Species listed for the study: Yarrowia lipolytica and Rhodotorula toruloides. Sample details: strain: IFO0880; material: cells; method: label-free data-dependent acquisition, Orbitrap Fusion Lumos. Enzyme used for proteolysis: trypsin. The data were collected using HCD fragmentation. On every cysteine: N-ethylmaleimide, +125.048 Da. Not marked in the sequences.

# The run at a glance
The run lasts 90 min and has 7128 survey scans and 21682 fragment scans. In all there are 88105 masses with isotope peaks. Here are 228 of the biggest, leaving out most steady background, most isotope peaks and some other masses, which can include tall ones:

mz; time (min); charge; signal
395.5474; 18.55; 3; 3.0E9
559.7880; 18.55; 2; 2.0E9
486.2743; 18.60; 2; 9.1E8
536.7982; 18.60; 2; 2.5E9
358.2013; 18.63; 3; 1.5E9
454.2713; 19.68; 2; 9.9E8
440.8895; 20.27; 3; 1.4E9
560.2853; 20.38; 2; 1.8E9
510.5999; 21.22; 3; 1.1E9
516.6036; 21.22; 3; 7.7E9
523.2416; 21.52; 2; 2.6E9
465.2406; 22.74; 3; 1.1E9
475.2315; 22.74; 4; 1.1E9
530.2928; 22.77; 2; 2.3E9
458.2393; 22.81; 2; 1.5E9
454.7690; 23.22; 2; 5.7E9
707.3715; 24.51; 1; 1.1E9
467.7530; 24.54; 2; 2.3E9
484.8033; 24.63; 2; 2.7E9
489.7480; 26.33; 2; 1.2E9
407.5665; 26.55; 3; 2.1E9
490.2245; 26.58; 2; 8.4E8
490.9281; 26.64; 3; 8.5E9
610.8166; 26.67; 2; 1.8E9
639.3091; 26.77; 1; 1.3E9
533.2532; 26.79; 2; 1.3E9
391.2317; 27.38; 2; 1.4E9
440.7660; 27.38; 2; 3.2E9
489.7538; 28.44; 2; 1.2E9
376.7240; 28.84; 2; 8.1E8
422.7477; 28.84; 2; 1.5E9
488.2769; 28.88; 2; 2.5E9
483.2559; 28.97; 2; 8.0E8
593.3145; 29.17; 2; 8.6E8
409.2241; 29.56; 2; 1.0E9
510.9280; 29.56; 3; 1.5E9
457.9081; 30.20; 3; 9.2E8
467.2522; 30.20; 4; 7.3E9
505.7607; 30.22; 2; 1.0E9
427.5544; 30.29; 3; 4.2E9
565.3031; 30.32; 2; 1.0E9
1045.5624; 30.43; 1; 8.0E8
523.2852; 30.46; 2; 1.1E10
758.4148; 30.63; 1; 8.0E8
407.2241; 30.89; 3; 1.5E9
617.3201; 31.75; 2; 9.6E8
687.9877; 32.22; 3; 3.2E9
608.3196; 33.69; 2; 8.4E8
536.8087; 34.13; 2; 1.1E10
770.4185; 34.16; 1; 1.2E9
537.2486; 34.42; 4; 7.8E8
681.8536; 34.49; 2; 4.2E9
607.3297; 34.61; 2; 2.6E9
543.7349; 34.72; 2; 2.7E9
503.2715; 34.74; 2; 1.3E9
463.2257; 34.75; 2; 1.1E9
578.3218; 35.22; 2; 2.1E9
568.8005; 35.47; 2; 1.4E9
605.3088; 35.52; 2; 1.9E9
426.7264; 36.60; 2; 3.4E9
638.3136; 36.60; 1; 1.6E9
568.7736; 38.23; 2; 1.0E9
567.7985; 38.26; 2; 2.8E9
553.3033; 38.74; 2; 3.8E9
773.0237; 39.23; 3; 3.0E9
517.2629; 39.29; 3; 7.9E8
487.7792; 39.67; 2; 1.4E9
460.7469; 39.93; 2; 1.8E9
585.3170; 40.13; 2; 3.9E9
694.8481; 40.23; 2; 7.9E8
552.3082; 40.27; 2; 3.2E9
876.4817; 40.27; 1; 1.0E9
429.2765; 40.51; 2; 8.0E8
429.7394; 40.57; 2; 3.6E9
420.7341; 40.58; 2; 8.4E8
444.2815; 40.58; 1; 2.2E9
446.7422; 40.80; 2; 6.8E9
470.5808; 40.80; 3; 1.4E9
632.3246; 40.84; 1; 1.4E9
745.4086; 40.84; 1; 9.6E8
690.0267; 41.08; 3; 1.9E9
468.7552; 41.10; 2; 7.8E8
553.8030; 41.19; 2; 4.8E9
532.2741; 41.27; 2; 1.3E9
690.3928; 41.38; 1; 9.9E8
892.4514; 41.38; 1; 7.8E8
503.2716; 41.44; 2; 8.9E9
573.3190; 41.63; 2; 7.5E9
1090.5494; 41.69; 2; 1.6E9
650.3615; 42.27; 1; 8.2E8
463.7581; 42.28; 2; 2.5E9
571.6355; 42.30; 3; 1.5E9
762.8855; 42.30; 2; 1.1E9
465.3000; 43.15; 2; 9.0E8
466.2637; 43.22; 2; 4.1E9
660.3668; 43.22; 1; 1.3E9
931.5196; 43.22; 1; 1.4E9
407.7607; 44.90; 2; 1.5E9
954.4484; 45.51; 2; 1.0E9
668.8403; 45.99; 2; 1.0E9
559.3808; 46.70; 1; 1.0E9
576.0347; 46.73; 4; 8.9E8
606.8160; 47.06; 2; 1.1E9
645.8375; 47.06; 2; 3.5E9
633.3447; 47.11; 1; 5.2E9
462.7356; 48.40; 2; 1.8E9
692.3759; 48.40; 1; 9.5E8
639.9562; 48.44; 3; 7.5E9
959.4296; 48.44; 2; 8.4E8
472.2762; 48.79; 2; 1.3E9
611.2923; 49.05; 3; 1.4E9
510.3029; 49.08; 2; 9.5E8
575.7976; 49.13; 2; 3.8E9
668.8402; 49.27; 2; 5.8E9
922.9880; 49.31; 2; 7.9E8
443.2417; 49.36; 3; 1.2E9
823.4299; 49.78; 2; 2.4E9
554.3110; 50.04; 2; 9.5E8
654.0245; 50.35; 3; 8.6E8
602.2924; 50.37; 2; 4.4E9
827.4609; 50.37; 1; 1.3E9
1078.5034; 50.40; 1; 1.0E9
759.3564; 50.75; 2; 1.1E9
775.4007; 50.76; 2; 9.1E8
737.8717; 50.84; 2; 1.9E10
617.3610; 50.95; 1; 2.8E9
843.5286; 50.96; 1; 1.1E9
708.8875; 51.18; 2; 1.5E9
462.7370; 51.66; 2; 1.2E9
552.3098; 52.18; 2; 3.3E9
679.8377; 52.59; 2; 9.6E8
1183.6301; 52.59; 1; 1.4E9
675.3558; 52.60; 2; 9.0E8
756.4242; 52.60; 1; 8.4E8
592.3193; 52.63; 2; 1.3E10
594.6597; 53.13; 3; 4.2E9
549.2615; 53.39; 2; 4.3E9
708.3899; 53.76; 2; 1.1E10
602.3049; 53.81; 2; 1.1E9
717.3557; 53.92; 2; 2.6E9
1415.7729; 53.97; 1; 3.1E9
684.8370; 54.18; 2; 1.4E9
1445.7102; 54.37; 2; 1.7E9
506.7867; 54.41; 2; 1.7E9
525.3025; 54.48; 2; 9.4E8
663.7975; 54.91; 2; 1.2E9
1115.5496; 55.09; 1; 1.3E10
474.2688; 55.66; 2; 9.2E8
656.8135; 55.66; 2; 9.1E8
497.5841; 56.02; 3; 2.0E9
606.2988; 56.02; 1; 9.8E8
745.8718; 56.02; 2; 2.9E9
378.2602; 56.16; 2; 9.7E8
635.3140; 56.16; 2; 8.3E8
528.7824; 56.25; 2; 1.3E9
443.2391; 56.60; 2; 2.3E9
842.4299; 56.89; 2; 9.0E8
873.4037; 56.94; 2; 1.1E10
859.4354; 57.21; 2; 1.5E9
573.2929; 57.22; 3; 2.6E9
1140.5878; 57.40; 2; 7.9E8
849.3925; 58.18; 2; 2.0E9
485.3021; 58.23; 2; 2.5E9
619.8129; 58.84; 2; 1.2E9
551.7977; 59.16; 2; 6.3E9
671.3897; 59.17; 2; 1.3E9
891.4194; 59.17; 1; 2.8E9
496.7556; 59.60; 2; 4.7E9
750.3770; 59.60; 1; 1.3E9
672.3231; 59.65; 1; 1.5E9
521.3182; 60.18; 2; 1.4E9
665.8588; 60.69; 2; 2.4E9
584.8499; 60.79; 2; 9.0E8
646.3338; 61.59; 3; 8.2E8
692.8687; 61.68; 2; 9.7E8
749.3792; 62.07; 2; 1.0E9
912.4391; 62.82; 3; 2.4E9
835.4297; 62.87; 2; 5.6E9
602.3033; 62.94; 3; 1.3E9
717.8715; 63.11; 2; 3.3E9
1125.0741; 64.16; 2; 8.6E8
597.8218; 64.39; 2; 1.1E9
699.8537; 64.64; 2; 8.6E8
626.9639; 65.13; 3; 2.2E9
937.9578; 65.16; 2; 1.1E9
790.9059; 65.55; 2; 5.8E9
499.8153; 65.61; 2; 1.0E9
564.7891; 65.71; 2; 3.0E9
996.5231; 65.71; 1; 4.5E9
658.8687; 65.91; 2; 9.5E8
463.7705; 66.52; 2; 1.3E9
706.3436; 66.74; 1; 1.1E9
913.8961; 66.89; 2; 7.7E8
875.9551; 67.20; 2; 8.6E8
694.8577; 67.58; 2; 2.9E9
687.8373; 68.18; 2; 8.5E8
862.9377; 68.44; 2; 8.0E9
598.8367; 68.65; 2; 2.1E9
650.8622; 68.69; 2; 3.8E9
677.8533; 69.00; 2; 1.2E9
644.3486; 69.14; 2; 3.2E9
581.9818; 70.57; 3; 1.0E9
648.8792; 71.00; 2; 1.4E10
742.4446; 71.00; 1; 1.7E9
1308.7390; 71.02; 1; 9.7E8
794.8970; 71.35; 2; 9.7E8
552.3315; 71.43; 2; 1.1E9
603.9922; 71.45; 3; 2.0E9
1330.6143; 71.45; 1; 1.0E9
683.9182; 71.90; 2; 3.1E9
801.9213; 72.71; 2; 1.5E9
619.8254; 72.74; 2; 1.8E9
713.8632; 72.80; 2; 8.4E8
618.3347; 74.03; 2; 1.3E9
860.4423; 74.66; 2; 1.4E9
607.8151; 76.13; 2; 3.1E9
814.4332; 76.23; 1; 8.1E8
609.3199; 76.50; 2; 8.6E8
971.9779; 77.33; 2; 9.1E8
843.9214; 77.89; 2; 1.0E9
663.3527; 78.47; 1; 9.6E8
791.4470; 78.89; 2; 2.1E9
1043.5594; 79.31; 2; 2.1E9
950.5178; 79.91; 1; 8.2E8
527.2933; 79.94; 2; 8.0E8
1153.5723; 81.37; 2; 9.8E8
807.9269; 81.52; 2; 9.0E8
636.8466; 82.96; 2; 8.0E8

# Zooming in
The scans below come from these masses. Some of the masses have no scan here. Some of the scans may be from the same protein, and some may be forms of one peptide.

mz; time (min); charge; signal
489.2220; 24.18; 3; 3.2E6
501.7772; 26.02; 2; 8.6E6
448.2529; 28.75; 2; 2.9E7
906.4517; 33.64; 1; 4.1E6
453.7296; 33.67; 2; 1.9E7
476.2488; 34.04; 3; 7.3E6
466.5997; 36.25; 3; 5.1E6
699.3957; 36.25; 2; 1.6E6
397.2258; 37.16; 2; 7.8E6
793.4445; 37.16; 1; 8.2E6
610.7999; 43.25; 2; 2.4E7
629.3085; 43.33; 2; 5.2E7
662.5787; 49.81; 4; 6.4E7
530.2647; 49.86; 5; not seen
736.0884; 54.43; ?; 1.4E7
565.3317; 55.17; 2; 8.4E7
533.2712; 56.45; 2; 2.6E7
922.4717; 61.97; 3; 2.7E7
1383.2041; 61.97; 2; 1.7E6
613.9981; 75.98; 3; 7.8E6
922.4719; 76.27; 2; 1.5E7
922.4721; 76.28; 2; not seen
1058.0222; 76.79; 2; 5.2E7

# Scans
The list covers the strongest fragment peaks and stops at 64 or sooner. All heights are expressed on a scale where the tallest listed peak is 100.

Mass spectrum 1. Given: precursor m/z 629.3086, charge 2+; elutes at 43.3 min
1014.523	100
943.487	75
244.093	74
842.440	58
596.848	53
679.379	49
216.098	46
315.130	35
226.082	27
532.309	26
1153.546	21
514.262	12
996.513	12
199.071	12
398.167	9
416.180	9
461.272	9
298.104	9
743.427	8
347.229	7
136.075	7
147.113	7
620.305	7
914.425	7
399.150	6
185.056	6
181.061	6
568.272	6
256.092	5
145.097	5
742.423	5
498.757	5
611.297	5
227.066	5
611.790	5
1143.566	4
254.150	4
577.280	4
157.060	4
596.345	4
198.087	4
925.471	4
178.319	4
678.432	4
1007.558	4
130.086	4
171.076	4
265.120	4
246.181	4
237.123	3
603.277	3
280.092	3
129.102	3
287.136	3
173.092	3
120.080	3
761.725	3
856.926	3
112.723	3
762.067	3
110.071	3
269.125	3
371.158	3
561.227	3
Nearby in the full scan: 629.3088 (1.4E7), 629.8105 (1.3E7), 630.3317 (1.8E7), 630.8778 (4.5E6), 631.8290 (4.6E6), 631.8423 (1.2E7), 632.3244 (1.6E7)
Putative peptide: NQ(deam)ATYFANTVK [0.80]; N(deam)QATYFANTVK [0.15]
The fragments leave the site open.
Protein: GDP/GTP exchange factor Sec2p (Rt10032_c09g3883, A0A511KJ09)
Interpreted peaks, assuming the first: [(1014.523, "y9"), (943.487, "y8"), (244.093, "b2"), (842.440, "y7"), (679.379, "y6"), (216.098, "a2"), (315.130, "b3"), (226.082, "b2-H2O"), (532.309, "y5"), (996.513, "y9-H2O"), (398.167, "b4-H2O"), (416.180, "b4"), (461.272, "y4"), (298.104, "b3-NH3"), (347.229, "y3"), (136.075, "immonium Y"), (147.113, "y1"), (620.305, "parent-H2O²⁺"), (399.150, "b4-NH3"), (145.097, "internal AT-CO"), (498.757, "y9-H2O²⁺"), (227.066, "b2-NH3"), (1143.566, "y10"), (925.471, "y8-H2O"), (130.086, "y1-NH3"), (265.120, "internal TY"), (246.181, "y2"), (237.123, "internal TY-CO"), (129.102, "y1-H2O"), (287.136, "a3"), (173.092, "internal AT"), (120.080, "immonium F"), (561.227, "b5-H2O")]

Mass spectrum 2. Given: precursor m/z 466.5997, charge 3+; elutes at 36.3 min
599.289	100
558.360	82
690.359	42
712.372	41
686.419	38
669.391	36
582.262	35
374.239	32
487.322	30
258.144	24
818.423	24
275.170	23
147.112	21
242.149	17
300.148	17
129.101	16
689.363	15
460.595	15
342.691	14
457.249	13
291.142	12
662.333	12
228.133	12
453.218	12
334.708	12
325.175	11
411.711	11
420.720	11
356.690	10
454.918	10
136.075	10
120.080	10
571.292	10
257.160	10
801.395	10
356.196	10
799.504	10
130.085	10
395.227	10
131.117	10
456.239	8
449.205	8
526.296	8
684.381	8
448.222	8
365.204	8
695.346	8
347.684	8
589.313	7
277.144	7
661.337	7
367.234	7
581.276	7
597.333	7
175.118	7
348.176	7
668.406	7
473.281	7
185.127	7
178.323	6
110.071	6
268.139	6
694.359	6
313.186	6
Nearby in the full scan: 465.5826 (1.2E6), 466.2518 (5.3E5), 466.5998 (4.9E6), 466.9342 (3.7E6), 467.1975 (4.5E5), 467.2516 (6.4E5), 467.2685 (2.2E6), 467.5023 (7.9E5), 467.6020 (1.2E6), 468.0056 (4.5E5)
Putative peptide: QRQGELQALVQK [0.99]
Protein: RHTO0S02e07844g1_1 (RHTO0S_02e07844g, A0A061AND7)
Interpreted peaks: [(599.289, "b5"), (558.360, "y5"), (712.372, "b6"), (686.419, "y6"), (669.391, "y6-NH3"), (582.262, "b5-NH3"), (374.239, "y3"), (487.322, "y4"), (258.144, "y2-NH3"), (275.170, "y2"), (147.112, "y1"), (242.149, "internal LQ"), (300.148, "b5²⁺"), (129.101, "y1-H2O"), (460.595, "parent-H2O³⁺"), (291.142, "b5-H2O²⁺"), (228.133, "internal VQ"), (453.218, "b4-NH3"), (411.711, "b7-H2O²⁺"), (420.720, "b7²⁺"), (356.690, "b6²⁺"), (571.292, "a5"), (257.160, "y2-H2O"), (799.504, "y7"), (130.085, "y1-NH3"), (456.239, "b8²⁺"), (684.381, "a6"), (695.346, "b6-NH3"), (347.684, "b6-H2O²⁺"), (581.276, "b5-H2O"), (348.176, "b6-NH3²⁺"), (185.127, "internal AL"), (268.139, "b2-NH3"), (694.359, "b6-H2O"), (313.186, "internal LQA")]

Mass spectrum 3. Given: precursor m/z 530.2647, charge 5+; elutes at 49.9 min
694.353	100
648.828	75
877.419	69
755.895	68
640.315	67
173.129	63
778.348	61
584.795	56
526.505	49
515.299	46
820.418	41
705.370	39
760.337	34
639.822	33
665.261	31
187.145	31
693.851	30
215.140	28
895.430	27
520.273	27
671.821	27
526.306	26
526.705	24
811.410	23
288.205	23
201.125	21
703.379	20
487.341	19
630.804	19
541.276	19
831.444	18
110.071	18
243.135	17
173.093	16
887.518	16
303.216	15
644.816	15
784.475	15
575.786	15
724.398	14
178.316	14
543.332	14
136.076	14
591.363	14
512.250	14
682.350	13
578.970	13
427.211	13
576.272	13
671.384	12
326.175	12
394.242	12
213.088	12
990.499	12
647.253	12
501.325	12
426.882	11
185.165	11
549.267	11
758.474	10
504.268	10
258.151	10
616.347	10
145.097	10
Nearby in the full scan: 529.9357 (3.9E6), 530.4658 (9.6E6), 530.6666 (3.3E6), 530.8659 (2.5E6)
Putative peptide: EAEEHSLVIETLQEAHQSTPDRK [0.99]
Protein: RHTO0S02e07844g1_1 (RHTO0S_02e07844g, A0A061AND7)
Interpreted peaks: [(648.828, "y11²⁺"), (877.419, "b8-H2O"), (755.895, "y13²⁺"), (640.315, "y11-NH3²⁺"), (173.129, "internal SL-CO"), (778.348, "b7-H2O"), (584.795, "y10²⁺"), (515.299, "y4"), (820.418, "y14²⁺"), (705.370, "y12²⁺"), (639.822, "y11-H2O²⁺"), (665.261, "b6-H2O"), (187.145, "internal TL-CO"), (215.140, "internal TL"), (895.430, "b8"), (520.273, "y9²⁺"), (811.410, "y14-H2O²⁺"), (201.125, "internal SL"), (703.379, "y6"), (831.444, "y7"), (110.071, "immonium H"), (243.135, "internal IE"), (173.093, "a2"), (303.216, "y2"), (575.786, "y10-H2O²⁺"), (213.088, "internal PD"), (990.499, "b9-H2O"), (504.268, "y13³⁺"), (258.151, "y4²⁺"), (616.347, "y5")]

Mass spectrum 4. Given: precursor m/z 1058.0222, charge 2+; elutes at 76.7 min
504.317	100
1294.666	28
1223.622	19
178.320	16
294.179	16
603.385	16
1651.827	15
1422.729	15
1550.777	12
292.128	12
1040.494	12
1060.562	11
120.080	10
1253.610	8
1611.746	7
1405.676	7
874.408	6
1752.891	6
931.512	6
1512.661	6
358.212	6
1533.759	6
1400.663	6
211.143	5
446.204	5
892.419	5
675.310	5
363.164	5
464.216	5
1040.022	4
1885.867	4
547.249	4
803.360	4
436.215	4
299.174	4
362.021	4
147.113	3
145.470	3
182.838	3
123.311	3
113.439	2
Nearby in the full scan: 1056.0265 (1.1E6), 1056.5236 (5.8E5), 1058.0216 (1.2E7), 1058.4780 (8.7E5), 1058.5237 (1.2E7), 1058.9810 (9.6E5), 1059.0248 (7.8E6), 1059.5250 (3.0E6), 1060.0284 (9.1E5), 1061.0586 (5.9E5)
Putative peptide: SGFATTQQAYEDNVVPLFK [0.99]
Protein: Glutathione-S-transferase (FGENESH: predicted gene_18.41, A0A0K3CPH2)
Interpreted peaks: [(504.317, "y4"), (1294.666, "y11"), (1223.622, "y10"), (294.179, "y2"), (603.385, "y5"), (1651.827, "y14"), (1422.729, "y12"), (1550.777, "y13"), (292.128, "b3"), (1060.562, "y9"), (120.080, "immonium F"), (1611.746, "b15"), (1405.676, "y12-NH3"), (874.408, "b9-H2O"), (1752.891, "y15"), (931.512, "y8"), (1512.661, "b14"), (358.212, "internal PLF"), (1533.759, "y13-NH3"), (211.143, "internal PL"), (446.204, "b5-H2O"), (892.419, "b9"), (675.310, "b7-H2O"), (363.164, "b4"), (464.216, "b5"), (547.249, "b6-H2O"), (803.360, "b8-H2O"), (436.215, "a5"), (147.113, "y1")]

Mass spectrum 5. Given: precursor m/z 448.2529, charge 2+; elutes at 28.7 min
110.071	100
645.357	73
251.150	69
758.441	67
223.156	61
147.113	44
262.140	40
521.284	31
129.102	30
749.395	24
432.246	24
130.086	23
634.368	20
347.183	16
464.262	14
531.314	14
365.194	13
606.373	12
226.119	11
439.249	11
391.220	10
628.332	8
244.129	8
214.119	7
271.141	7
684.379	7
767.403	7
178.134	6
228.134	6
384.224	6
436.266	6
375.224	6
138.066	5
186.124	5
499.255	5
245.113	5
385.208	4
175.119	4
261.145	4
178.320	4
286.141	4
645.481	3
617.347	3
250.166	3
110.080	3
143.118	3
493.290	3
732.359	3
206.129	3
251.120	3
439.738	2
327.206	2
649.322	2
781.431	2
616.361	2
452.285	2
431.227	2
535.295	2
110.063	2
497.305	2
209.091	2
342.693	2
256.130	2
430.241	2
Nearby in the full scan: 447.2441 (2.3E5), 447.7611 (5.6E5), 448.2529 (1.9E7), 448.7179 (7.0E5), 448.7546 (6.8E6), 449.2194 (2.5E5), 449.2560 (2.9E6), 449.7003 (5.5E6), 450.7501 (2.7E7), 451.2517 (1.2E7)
Putative peptide: HLNVGLDK [0.99]
Protein: Dynein heavy chain, cytoplasmic (FGENESH: predicted gene_1.107, A0A0K3CAS4)
Interpreted peaks: [(110.071, "immonium H"), (645.357, "y6"), (251.150, "b2"), (758.441, "y7"), (223.156, "a2"), (147.113, "y1"), (262.140, "y2"), (521.284, "b5"), (129.102, "y1-H2O"), (749.395, "b7"), (432.246, "y4"), (130.086, "y1-NH3"), (634.368, "b6"), (347.183, "b3-H2O"), (464.262, "b4"), (531.314, "y5"), (365.194, "b3"), (606.373, "a6"), (439.249, "parent-H2O²⁺"), (628.332, "y6-NH3"), (244.129, "y2-H2O"), (214.119, "internal NV"), (271.141, "internal NVG"), (228.134, "internal LN"), (384.224, "internal LNVG"), (436.266, "a4"), (375.224, "y3"), (186.124, "internal NV-CO"), (245.113, "y2-NH3"), (385.208, "internal VGLD"), (261.145, "b5²⁺"), (286.141, "internal GLD"), (617.347, "b6-NH3"), (493.290, "a5"), (439.738, "parent-NH3²⁺"), (327.206, "internal LNV"), (616.361, "b6-H2O")]

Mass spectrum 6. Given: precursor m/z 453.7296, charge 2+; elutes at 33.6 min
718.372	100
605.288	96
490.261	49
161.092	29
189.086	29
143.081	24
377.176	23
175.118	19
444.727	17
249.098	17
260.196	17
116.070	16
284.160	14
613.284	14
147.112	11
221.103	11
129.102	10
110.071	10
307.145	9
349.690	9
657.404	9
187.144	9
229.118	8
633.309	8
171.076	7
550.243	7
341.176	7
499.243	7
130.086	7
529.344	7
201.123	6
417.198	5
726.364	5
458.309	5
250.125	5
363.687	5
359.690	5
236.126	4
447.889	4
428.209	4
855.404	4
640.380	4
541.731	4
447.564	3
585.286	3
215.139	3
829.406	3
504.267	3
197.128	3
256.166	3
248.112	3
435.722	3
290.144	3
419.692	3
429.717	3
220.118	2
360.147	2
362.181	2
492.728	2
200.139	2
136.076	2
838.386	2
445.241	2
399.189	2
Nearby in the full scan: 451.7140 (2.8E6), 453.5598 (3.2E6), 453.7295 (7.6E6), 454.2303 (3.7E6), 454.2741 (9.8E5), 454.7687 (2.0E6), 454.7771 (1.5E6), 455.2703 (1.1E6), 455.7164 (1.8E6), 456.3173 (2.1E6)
Putative peptide: STLDLSDR [0.99]
Protein: FGENESH: predicted gene_6.382 protein (FGENESH: predicted gene_6.382, A0A0K3CCX0)
Interpreted peaks: [(718.372, "y6"), (605.288, "y5"), (490.261, "y4"), (161.092, "a2"), (189.086, "b2"), (377.176, "y3"), (175.118, "y1"), (444.727, "parent-H2O²⁺"), (284.160, "b3-H2O"), (187.144, "internal TL-CO"), (229.118, "internal LD"), (171.076, "b2-H2O"), (201.123, "internal LS"), (417.198, "b4"), (359.690, "y6²⁺"), (215.139, "internal TL"), (197.128, "internal TL-H2O"), (290.144, "y2"), (360.147, "y3-NH3"), (399.189, "b4-H2O")]

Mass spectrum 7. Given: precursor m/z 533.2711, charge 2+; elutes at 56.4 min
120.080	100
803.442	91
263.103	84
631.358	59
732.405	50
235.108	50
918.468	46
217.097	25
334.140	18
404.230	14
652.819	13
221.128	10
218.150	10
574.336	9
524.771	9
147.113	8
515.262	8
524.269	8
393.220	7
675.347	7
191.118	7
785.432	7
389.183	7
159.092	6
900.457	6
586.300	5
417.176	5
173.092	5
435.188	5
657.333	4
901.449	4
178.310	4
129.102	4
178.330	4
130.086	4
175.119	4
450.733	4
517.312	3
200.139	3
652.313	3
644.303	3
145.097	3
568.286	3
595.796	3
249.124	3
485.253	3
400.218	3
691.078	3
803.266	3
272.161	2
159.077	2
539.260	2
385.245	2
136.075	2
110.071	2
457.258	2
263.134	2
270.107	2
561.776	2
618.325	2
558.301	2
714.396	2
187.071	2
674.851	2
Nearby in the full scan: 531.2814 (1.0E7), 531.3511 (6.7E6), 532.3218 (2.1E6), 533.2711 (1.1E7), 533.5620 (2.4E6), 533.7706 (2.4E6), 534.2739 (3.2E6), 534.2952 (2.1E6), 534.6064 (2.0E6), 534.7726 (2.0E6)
Putative peptide: FDATGGLWAK [0.99]
Protein: GDP/GTP exchange factor Sec2p (Rt10032_c09g3883, A0A511KJ09)
Interpreted peaks: [(120.080, "immonium F"), (803.442, "y8"), (263.103, "b2"), (631.358, "y6"), (732.405, "y7"), (235.108, "a2"), (918.468, "y9"), (334.140, "b3"), (404.230, "y3"), (218.150, "y2"), (574.336, "y5"), (524.771, "parent-H2O²⁺ iso1"), (147.113, "y1"), (524.269, "parent-H2O²⁺"), (393.220, "y8-H2O²⁺"), (785.432, "y8-H2O"), (159.092, "immonium W"), (900.457, "y9-H2O"), (417.176, "b4-H2O"), (173.092, "internal AT"), (435.188, "b4"), (901.449, "y9-NH3"), (129.102, "y1-H2O"), (130.086, "y1-NH3"), (450.733, "y9-H2O²⁺"), (517.312, "y4"), (200.139, "y2-H2O"), (644.303, "b7-H2O"), (145.097, "internal AT-CO"), (159.077, "internal TG"), (714.396, "y7-H2O"), (187.071, "internal DA")]

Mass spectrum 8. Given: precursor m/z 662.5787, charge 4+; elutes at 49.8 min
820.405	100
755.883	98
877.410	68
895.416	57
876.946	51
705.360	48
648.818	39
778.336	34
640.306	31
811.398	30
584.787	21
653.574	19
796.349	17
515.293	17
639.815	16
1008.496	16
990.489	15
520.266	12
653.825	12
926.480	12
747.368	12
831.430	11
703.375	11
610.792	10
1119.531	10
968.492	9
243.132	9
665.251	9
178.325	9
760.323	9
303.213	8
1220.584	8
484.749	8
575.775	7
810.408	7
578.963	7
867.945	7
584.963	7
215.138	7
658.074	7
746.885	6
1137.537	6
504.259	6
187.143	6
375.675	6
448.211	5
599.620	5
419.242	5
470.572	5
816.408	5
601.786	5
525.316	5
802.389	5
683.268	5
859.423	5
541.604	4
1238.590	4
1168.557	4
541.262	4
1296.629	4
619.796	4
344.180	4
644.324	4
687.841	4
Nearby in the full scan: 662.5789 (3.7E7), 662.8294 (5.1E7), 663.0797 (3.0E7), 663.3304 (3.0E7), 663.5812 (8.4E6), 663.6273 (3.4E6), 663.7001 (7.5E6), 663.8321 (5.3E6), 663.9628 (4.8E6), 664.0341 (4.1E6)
Same neutral mass as scan 3, at another charge and at about the same time. The peaks in common include scan 3's y7, y9²⁺, y10²⁺, y11²⁺, y12²⁺, y13²⁺, y13³⁺ and y14²⁺.
Putative peptide: EAEEHSLVIETLQEAHQSTPDRK [0.99]
Protein: RHTO0S02e07844g1_1 (RHTO0S_02e07844g, A0A061AND7)
Interpreted peaks: [(820.405, "y14²⁺"), (755.883, "y13²⁺"), (877.410, "b8-H2O"), (895.416, "b8"), (876.946, "y15²⁺"), (705.360, "y12²⁺"), (648.818, "y11²⁺"), (778.336, "b7-H2O"), (640.306, "y11-NH3²⁺"), (811.398, "y14-H2O²⁺"), (584.787, "y10²⁺"), (796.349, "b7"), (515.293, "y4"), (639.815, "y11-H2O²⁺"), (1008.496, "b9"), (990.489, "b9-H2O"), (520.266, "y9²⁺"), (926.480, "y16²⁺"), (747.368, "y13-NH3²⁺"), (831.430, "y7"), (703.375, "y6"), (610.792, "b11-H2O²⁺"), (1119.531, "b10-H2O"), (968.492, "y8"), (243.132, "internal IE"), (665.251, "b6-H2O"), (303.213, "y2"), (1220.584, "b11-H2O"), (484.749, "y8²⁺"), (867.945, "y15-H2O²⁺"), (584.963, "y15³⁺"), (215.138, "internal TL"), (658.074, "parent-H2O⁴⁺"), (746.885, "y13-H2O²⁺"), (1137.537, "b10"), (504.259, "y13³⁺"), (187.143, "internal TL-CO"), (448.211, "b8²⁺"), (470.572, "y12³⁺"), (816.408, "y21³⁺"), (683.268, "b6"), (1238.590, "b11"), (1168.557, "y10"), (1296.629, "y11"), (619.796, "b11²⁺"), (344.180, "internal IET")]

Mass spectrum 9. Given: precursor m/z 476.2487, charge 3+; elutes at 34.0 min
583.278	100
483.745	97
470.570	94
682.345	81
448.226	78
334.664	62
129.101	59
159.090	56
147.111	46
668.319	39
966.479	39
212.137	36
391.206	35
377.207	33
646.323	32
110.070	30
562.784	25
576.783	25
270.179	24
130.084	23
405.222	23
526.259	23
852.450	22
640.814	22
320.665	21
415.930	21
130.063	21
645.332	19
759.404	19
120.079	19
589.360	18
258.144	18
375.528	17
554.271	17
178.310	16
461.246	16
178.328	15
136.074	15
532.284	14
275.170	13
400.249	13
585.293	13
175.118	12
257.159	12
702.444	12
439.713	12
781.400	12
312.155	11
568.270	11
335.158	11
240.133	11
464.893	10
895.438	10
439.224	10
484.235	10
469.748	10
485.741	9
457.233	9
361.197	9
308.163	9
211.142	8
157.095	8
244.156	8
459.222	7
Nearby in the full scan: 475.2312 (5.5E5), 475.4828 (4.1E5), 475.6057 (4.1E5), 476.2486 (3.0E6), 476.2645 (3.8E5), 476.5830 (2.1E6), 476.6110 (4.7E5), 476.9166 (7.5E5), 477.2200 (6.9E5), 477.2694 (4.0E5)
Putative peptide: HRYPNLNAWQK [0.99]
Protein: Glutathione-S-transferase (FGENESH: predicted gene_18.41, A0A0K3CPH2)
Interpreted peaks: [(483.745, "b8²⁺"), (470.570, "parent-NH3³⁺"), (448.226, "b7²⁺"), (334.664, "b5²⁺"), (129.101, "y1-H2O"), (159.090, "immonium W"), (147.111, "y1"), (668.319, "b5"), (966.479, "b8"), (391.206, "b6²⁺"), (646.323, "y5"), (110.070, "immonium H"), (576.783, "b9²⁺"), (130.084, "y1-NH3"), (640.814, "b10²⁺"), (645.332, "y10²⁺"), (759.404, "y6"), (258.144, "y2-NH3"), (554.271, "b4"), (461.246, "y3"), (136.074, "immonium Y"), (532.284, "y4"), (275.170, "y2"), (257.159, "y2-H2O"), (439.713, "b7-NH3²⁺"), (781.400, "b6"), (568.270, "b9-NH3²⁺"), (895.438, "b7"), (439.224, "b7-H2O²⁺"), (457.233, "b3")]

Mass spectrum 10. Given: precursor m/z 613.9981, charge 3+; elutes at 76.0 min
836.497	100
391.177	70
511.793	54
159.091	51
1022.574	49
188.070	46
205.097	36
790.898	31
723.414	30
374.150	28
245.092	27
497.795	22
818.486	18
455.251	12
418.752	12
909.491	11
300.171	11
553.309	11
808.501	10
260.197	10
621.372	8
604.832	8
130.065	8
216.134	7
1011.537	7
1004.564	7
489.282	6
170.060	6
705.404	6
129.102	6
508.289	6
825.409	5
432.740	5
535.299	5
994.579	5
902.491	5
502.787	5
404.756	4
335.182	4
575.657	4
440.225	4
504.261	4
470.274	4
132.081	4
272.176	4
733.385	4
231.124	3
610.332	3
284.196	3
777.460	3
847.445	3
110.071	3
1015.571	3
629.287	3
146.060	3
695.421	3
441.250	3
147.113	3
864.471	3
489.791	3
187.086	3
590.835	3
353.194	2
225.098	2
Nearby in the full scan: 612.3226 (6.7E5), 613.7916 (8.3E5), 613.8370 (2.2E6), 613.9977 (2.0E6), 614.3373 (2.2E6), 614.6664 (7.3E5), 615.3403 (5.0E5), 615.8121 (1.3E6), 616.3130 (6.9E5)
Putative peptide: DDRLEPVLEEIRDLK [0.90]
Protein: Dynein heavy chain, cytoplasmic (FGENESH: predicted gene_1.107, A0A0K3CAS4)
Interpreted peaks: [(790.898, "b13²⁺"), (260.197, "y2"), (129.102, "y1-H2O"), (508.289, "y8²⁺"), (825.409, "b7"), (902.491, "y7"), (575.657, "y14³⁺"), (733.385, "b12²⁺"), (847.445, "b14²⁺"), (1015.571, "y8"), (629.287, "b5"), (147.113, "y1")]

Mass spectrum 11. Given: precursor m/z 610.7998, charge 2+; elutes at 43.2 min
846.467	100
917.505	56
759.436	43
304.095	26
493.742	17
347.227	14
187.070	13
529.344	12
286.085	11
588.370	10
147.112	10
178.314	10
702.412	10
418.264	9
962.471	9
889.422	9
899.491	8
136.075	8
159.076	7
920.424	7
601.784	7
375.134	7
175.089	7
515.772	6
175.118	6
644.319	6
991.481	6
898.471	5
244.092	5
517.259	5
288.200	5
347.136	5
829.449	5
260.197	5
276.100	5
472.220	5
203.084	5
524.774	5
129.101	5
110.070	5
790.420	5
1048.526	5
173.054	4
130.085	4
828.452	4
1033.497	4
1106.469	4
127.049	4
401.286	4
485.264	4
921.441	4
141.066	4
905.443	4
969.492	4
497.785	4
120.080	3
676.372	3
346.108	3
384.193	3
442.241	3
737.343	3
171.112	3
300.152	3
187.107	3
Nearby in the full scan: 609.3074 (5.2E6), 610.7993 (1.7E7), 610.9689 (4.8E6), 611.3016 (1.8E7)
Putative peptide: GDMASGNGLASLK [0.99]
Protein: ubiquitinyl hydrolase 1 (FGENESH: predicted gene_1.164, A0A0K3C645)
Interpreted peaks: [(846.467, "y9"), (917.505, "y10"), (759.436, "y8"), (304.095, "b3"), (347.227, "y3"), (286.085, "b3-H2O"), (588.370, "y6"), (147.112, "y1"), (702.412, "y7"), (418.264, "y4"), (899.491, "y10-H2O"), (159.076, "internal AS"), (601.784, "parent-H2O²⁺"), (375.134, "b4"), (175.089, "internal MA-CO"), (515.772, "y11-H2O²⁺"), (347.136, "a4"), (829.449, "y9-NH3"), (260.197, "y2"), (276.100, "a3"), (203.084, "internal MA"), (524.774, "y11²⁺"), (129.101, "y1-H2O"), (1048.526, "y11"), (173.054, "b2"), (130.085, "y1-NH3"), (828.452, "y9-H2O"), (141.066, "internal AS-H2O"), (171.112, "internal GL")]

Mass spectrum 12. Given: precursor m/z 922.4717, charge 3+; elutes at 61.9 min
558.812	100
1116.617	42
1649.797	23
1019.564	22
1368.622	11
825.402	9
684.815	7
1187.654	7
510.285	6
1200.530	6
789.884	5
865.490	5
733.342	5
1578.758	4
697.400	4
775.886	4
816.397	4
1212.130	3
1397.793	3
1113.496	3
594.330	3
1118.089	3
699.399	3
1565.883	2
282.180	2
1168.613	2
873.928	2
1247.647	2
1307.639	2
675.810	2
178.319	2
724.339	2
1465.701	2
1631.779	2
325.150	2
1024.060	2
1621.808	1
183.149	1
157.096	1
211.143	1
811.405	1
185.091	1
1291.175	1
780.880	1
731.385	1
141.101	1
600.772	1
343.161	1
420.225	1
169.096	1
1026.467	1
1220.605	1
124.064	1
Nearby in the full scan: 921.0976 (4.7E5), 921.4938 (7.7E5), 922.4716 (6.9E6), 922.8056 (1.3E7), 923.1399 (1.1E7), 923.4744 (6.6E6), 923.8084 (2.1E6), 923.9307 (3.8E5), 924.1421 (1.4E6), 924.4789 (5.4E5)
Putative peptide: SPSASTGMSLGHSPAPIAPPGPAPGLASPR [0.99]
Protein: Stress response protein NST1 (FGENESH: predicted gene_13.259, A0A0K3CNL1)
Interpreted peaks: [(558.812, "y12²⁺"), (1116.617, "y12"), (1649.797, "b18"), (1019.564, "y11"), (1368.622, "b15"), (825.402, "b18²⁺"), (684.815, "b15²⁺"), (1187.654, "y13"), (510.285, "y11²⁺"), (1200.530, "b13"), (789.884, "b17²⁺"), (865.490, "y9"), (733.342, "b16²⁺"), (1578.758, "b17"), (697.400, "y7"), (816.397, "b18-H2O²⁺"), (1212.130, "y26²⁺"), (1397.793, "y15"), (1113.496, "b12"), (594.330, "y13²⁺"), (1118.089, "y24²⁺"), (699.399, "y15²⁺"), (1565.883, "y17"), (282.180, "internal API"), (1168.613, "y25²⁺"), (873.928, "b19²⁺"), (675.810, "b15-H2O²⁺"), (724.339, "b16-H2O²⁺"), (1631.779, "b18-H2O"), (325.150, "b4-H2O"), (1024.060, "y22²⁺"), (1621.808, "a18"), (183.149, "internal PI-CO"), (157.096, "a2"), (211.143, "internal PI"), (185.091, "b2"), (1291.175, "y28²⁺"), (780.880, "b17-H2O²⁺"), (141.101, "internal PA-CO"), (600.772, "b13²⁺"), (343.161, "b4"), (420.225, "internal PPGPA"), (169.096, "internal PA")]

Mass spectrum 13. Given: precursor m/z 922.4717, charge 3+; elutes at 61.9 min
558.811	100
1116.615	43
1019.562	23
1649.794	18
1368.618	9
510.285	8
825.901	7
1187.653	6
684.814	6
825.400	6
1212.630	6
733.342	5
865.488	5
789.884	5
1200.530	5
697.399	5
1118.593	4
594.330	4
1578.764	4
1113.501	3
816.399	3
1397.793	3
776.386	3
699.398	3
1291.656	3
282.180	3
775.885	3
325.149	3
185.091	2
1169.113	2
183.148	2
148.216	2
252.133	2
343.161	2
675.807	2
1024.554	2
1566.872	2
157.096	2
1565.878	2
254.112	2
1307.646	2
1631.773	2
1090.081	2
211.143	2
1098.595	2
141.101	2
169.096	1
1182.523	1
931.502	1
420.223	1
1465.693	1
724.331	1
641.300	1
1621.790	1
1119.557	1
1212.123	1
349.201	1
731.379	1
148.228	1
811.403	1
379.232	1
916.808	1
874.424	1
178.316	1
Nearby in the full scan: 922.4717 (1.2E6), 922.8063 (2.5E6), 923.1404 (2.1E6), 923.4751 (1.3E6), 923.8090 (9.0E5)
The same precursor as scan 12 and at about the same time. The peaks in common include scan 12's y12, y12²⁺, y13, y13²⁺, y15, y15²⁺, y17 and y26²⁺.
Putative peptide: SPSASTGMSLGHSPAPIAPPGPAPGLASPR [0.90]
Protein: Stress response protein NST1 (FGENESH: predicted gene_13.259, A0A0K3CNL1)
Interpreted peaks: [(558.811, "y12²⁺"), (1116.615, "y12"), (1019.562, "y11"), (1649.794, "b18"), (1368.618, "b15"), (510.285, "y11²⁺"), (825.901, "b18²⁺ iso1"), (1187.653, "y13"), (684.814, "b15²⁺"), (825.400, "b18²⁺"), (733.342, "b16²⁺"), (865.488, "y9"), (789.884, "b17²⁺"), (1200.530, "b13"), (697.399, "y7"), (594.330, "y13²⁺"), (1578.764, "b17"), (1113.501, "b12"), (816.399, "b18-H2O²⁺"), (1397.793, "y15"), (699.398, "y15²⁺"), (282.180, "internal API"), (325.149, "b4-H2O"), (185.091, "b2"), (183.148, "internal PI-CO"), (252.133, "internal PPG"), (343.161, "b4"), (675.807, "b15-H2O²⁺"), (1566.872, "y17 iso1"), (157.096, "a2"), (1565.878, "y17"), (254.112, "b3-H2O"), (1631.773, "b18-H2O"), (211.143, "internal PI"), (1098.595, "y12-H2O"), (141.101, "internal PA-CO"), (169.096, "internal PA"), (1182.523, "b13-H2O"), (420.223, "internal PPGPA"), (724.331, "b16-H2O²⁺"), (1621.790, "a18"), (1212.123, "y26²⁺"), (349.201, "y7²⁺"), (379.232, "internal PAPI")]

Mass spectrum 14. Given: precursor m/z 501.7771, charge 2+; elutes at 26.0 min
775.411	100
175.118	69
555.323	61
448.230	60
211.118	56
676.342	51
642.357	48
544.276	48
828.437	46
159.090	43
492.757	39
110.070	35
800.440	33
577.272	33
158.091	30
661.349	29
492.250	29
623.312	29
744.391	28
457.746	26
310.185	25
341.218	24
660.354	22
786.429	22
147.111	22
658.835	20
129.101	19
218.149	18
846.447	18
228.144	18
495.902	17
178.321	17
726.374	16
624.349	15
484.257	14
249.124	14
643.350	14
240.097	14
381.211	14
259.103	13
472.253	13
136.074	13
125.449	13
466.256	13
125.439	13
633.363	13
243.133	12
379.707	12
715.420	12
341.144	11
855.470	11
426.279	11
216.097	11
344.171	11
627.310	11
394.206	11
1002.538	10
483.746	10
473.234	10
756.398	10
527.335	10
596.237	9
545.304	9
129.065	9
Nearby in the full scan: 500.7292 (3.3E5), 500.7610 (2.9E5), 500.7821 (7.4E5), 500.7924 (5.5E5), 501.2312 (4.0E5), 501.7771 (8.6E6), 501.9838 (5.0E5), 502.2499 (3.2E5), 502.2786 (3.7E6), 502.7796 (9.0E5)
Putative peptide: ARVVESWR [0.99]
Protein: ubiquitinyl hydrolase 1 (FGENESH: predicted gene_1.164, A0A0K3C645)
Interpreted peaks: [(775.411, "y6"), (175.118, "y1"), (555.323, "b5"), (448.230, "y3"), (211.118, "b2-NH3"), (676.342, "y5"), (642.357, "b6"), (828.437, "b7"), (159.090, "immonium W"), (800.440, "a7"), (577.272, "y4"), (158.091, "y1-NH3"), (457.746, "y7-NH3²⁺"), (310.185, "b3-NH3"), (228.144, "b2"), (624.349, "b6-H2O"), (466.256, "y7²⁺"), (426.279, "b4"), (344.171, "y2-NH3")]

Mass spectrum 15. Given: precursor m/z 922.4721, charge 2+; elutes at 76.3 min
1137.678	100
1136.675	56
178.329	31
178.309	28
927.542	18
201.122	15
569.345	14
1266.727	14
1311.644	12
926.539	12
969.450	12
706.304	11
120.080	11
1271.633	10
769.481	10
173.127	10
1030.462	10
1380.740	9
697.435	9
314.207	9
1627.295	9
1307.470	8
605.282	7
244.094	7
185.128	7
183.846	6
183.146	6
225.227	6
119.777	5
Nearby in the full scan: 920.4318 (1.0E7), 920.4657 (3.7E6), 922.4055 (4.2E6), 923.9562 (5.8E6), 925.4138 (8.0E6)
Putative peptide: SLLAALNGSQGNILDDDK [0.60]
Protein: Dynein heavy chain, cytoplasmic (FGENESH: predicted gene_1.107, A0A0K3CAS4), if the peptide is right
Interpreted peaks: [(201.122, "b2"), (173.127, "a2"), (314.207, "b3"), (605.282, "y5")]

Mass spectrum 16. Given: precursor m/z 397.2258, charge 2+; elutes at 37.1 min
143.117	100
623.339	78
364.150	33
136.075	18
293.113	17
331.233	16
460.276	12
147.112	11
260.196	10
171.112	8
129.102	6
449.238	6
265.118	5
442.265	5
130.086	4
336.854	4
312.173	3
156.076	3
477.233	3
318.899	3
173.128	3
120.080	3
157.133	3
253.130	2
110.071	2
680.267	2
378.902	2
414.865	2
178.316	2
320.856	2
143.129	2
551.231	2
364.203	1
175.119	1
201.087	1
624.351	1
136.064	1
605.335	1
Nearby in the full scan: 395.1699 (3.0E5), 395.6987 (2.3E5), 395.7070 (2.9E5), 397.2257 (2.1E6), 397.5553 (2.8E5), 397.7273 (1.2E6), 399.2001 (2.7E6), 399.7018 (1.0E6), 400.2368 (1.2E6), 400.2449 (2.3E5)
Putative peptide: GIYEAIK [0.99]
Protein: Dynein heavy chain, cytoplasmic (FGENESH: predicted gene_1.107, A0A0K3CAS4)
Interpreted peaks: [(143.117, "a2"), (623.339, "y5"), (364.150, "internal YEA"), (136.075, "immonium Y"), (293.113, "internal YE"), (331.233, "y3"), (460.276, "y4"), (147.112, "y1"), (260.196, "y2"), (171.112, "b2"), (129.102, "y1-H2O"), (265.118, "internal YE-CO"), (442.265, "y4-H2O"), (130.086, "y1-NH3"), (312.173, "y5²⁺"), (477.233, "internal IYEA"), (201.087, "internal EA")]

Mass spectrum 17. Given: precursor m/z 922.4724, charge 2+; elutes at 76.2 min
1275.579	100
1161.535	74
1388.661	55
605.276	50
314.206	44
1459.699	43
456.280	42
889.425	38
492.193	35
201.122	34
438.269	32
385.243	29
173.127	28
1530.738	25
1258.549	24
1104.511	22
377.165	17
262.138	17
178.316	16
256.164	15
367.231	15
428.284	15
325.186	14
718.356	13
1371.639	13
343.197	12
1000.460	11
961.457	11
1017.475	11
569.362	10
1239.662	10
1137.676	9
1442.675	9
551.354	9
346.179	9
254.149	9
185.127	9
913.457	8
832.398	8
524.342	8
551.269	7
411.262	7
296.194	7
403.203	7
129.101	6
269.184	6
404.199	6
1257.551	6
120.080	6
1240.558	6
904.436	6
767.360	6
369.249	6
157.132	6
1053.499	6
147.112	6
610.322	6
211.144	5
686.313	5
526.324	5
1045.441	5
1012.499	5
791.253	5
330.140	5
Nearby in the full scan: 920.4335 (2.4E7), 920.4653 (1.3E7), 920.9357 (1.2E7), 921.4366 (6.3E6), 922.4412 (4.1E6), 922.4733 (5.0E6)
Putative peptide: SLLAALNGSQGNILDDDK [0.99]
Protein: Dynein heavy chain, cytoplasmic (FGENESH: predicted gene_1.107, A0A0K3CAS4)
Interpreted peaks: [(1275.579, "y12"), (1161.535, "y11"), (1388.661, "y13"), (605.276, "y5"), (314.206, "b3"), (1459.699, "y14"), (456.280, "b5"), (889.425, "y8"), (492.193, "y4"), (201.122, "b2"), (438.269, "b5-H2O"), (385.243, "b4"), (173.127, "a2"), (1530.738, "y15"), (1258.549, "y12-NH3"), (1104.511, "y10"), (377.165, "y3"), (262.138, "y2"), (256.164, "internal LAA"), (367.231, "b4-H2O"), (428.284, "a5"), (718.356, "y6"), (1371.639, "y13-NH3"), (1000.460, "y9-NH3"), (1017.475, "y9"), (569.362, "b6"), (1239.662, "b13"), (1442.675, "y14-NH3"), (551.354, "b6-H2O"), (185.127, "internal LA"), (913.457, "parent-H2O²⁺"), (832.398, "y7"), (296.194, "b3-H2O"), (129.101, "y1-H2O"), (1257.551, "y12-H2O"), (369.249, "internal LLAA"), (157.132, "internal LA-CO"), (147.112, "y1"), (686.313, "y13-NH3²⁺"), (330.140, "internal GSQG")]

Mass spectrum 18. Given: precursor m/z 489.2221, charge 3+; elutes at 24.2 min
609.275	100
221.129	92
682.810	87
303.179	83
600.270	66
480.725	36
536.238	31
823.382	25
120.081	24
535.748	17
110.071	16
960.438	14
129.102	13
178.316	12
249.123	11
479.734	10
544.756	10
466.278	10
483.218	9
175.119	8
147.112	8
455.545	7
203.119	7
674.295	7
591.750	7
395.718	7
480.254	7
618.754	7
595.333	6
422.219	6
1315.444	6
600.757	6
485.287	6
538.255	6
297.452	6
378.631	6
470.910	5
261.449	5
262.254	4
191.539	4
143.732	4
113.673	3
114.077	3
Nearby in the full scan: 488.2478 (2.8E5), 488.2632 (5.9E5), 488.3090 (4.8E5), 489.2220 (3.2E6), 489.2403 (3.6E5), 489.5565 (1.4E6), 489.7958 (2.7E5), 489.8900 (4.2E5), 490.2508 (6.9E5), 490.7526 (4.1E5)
Putative peptide: TFEQHCEYRK [0.99]
Protein: Dynein heavy chain, cytoplasmic (FGENESH: predicted gene_1.107, A0A0K3CAS4)
Interpreted peaks: [(609.275, "y8²⁺"), (221.129, "a2"), (682.810, "y9²⁺"), (600.270, "y8-H2O²⁺"), (480.725, "y6²⁺"), (536.238, "y7-NH3²⁺"), (823.382, "y5"), (120.081, "immonium F"), (535.748, "y7-H2O²⁺"), (110.071, "immonium H"), (960.438, "y6"), (129.102, "y1-H2O"), (249.123, "b2"), (544.756, "y7²⁺"), (466.278, "y3"), (483.218, "parent-H2O³⁺"), (147.112, "y1"), (455.545, "y9³⁺"), (674.295, "y9-NH3²⁺"), (600.757, "y8-NH3²⁺")]

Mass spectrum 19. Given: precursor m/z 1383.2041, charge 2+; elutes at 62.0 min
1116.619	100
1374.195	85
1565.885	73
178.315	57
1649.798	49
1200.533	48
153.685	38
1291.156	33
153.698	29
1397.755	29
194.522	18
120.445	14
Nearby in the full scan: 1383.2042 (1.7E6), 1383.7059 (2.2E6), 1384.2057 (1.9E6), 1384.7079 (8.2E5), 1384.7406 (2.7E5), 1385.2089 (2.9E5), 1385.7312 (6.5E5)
The same neutral mass as scan 12, at another charge and at about the same time. The peaks in common include scan 12's b13, b18, y12, y17 and y28²⁺.
Putative peptide: SPSASTGMSLGHSPAPIAPPGPAPGLASPR [0.60]
Protein: Stress response protein NST1 (FGENESH: predicted gene_13.259, A0A0K3CNL1), if the peptide is right
Interpreted peaks: [(1116.619, "y12"), (1374.195, "parent-H2O²⁺"), (1565.885, "y17"), (1649.798, "b18"), (1200.533, "b13"), (1291.156, "y28²⁺")]

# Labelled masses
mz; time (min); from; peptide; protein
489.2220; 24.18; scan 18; TFEQHCEYRK; Dynein heavy chain, cytoplasmic (A0A0K3CAS4)
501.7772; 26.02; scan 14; ARVVESWR; ubiquitinyl hydrolase 1 (A0A0K3C645)
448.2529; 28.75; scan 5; HLNVGLDK; Dynein heavy chain, cytoplasmic (A0A0K3CAS4)
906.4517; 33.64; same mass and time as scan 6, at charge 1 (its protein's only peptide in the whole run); STLDLSDR; FGENESH: predicted gene_6.382 protein (A0A0K3CCX0) (rests on one peptide)
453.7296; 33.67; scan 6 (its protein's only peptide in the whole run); STLDLSDR; FGENESH: predicted gene_6.382 protein (A0A0K3CCX0) (rests on one peptide)
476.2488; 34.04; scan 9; HRYPNLNAWQK; Glutathione-S-transferase (A0A0K3CPH2)
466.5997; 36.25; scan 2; QRQGELQALVQK; RHTO0S02e07844g1_1 (A0A061AND7)
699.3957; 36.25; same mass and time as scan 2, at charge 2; QRQGELQALVQK; RHTO0S02e07844g1_1 (A0A061AND7)
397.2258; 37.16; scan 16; GIYEAIK; Dynein heavy chain, cytoplasmic (A0A0K3CAS4)
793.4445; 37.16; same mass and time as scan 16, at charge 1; GIYEAIK; Dynein heavy chain, cytoplasmic (A0A0K3CAS4)
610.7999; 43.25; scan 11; GDMASGNGLASLK; ubiquitinyl hydrolase 1 (A0A0K3C645)
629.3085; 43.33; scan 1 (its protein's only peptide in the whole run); NQ(deam)ATYFANTVK (site uncertain); GDP/GTP exchange factor Sec2p (A0A511KJ09) (rests on one peptide)
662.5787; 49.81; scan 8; EAEEHSLVIETLQEAHQSTPDRK; RHTO0S02e07844g1_1 (A0A061AND7)
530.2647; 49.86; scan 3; EAEEHSLVIETLQEAHQSTPDRK; RHTO0S02e07844g1_1 (A0A061AND7)
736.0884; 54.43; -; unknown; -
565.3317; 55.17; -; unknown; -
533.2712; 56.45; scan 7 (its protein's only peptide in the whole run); FDATGGLWAK; GDP/GTP exchange factor Sec2p (A0A511KJ09) (rests on one peptide)
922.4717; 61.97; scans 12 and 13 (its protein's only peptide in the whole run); SPSASTGMSLGHSPAPIAPPGPAPGLASPR; Stress response protein NST1 (A0A0K3CNL1) (rests on one peptide)
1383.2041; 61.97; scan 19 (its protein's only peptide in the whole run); SPSASTGMSLGHSPAPIAPPGPAPGLASPR (uncertain); Stress response protein NST1 (A0A0K3CNL1), if the peptide is right (rests on one peptide)
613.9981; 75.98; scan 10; DDRLEPVLEEIRDLK; Dynein heavy chain, cytoplasmic (A0A0K3CAS4)
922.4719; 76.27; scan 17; SLLAALNGSQGNILDDDK; Dynein heavy chain, cytoplasmic (A0A0K3CAS4)
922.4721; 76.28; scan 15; SLLAALNGSQGNILDDDK (uncertain); Dynein heavy chain, cytoplasmic (A0A0K3CAS4), if the peptide is right
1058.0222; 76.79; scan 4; SGFATTQQAYEDNVVPLFK; Glutathione-S-transferase (A0A0K3CPH2)

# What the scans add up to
- Scans 1 and 7: 2 peptides of GDP/GTP exchange factor Sec2p (Rt10032_c09g3883, A0A511KJ09). These scans cover residues 937-946 and 1031-1041 of its 1189 residues.
- Scans 2, 3 and 8: 2 peptides of RHTO0S02e07844g1_1 (RHTO0S_02e07844g, A0A061AND7). These scans cover residues 20-31 and 38-60 of its 120 residues.
- Scans 4 and 9: 2 peptides of Glutathione-S-transferase (FGENESH: predicted gene_18.41, A0A0K3CPH2). These scans cover residues 221-239 and 290-300 of its 346 residues.
- Scans 5, 10, 16, 17 and 18: 5 peptides of Dynein heavy chain, cytoplasmic (FGENESH: predicted gene_1.107, A0A0K3CAS4). These scans cover residues 1366-1380, 2660-2669, 2831-2837, 3220-3227 and 3769-3786 of its 4364 residues. Scan 15 may belong here too.
- Scans 11 and 14: 2 peptides of ubiquitinyl hydrolase 1 (FGENESH: predicted gene_1.164, A0A0K3C645). These scans cover residues 82-94 and 601-608 of its 640 residues.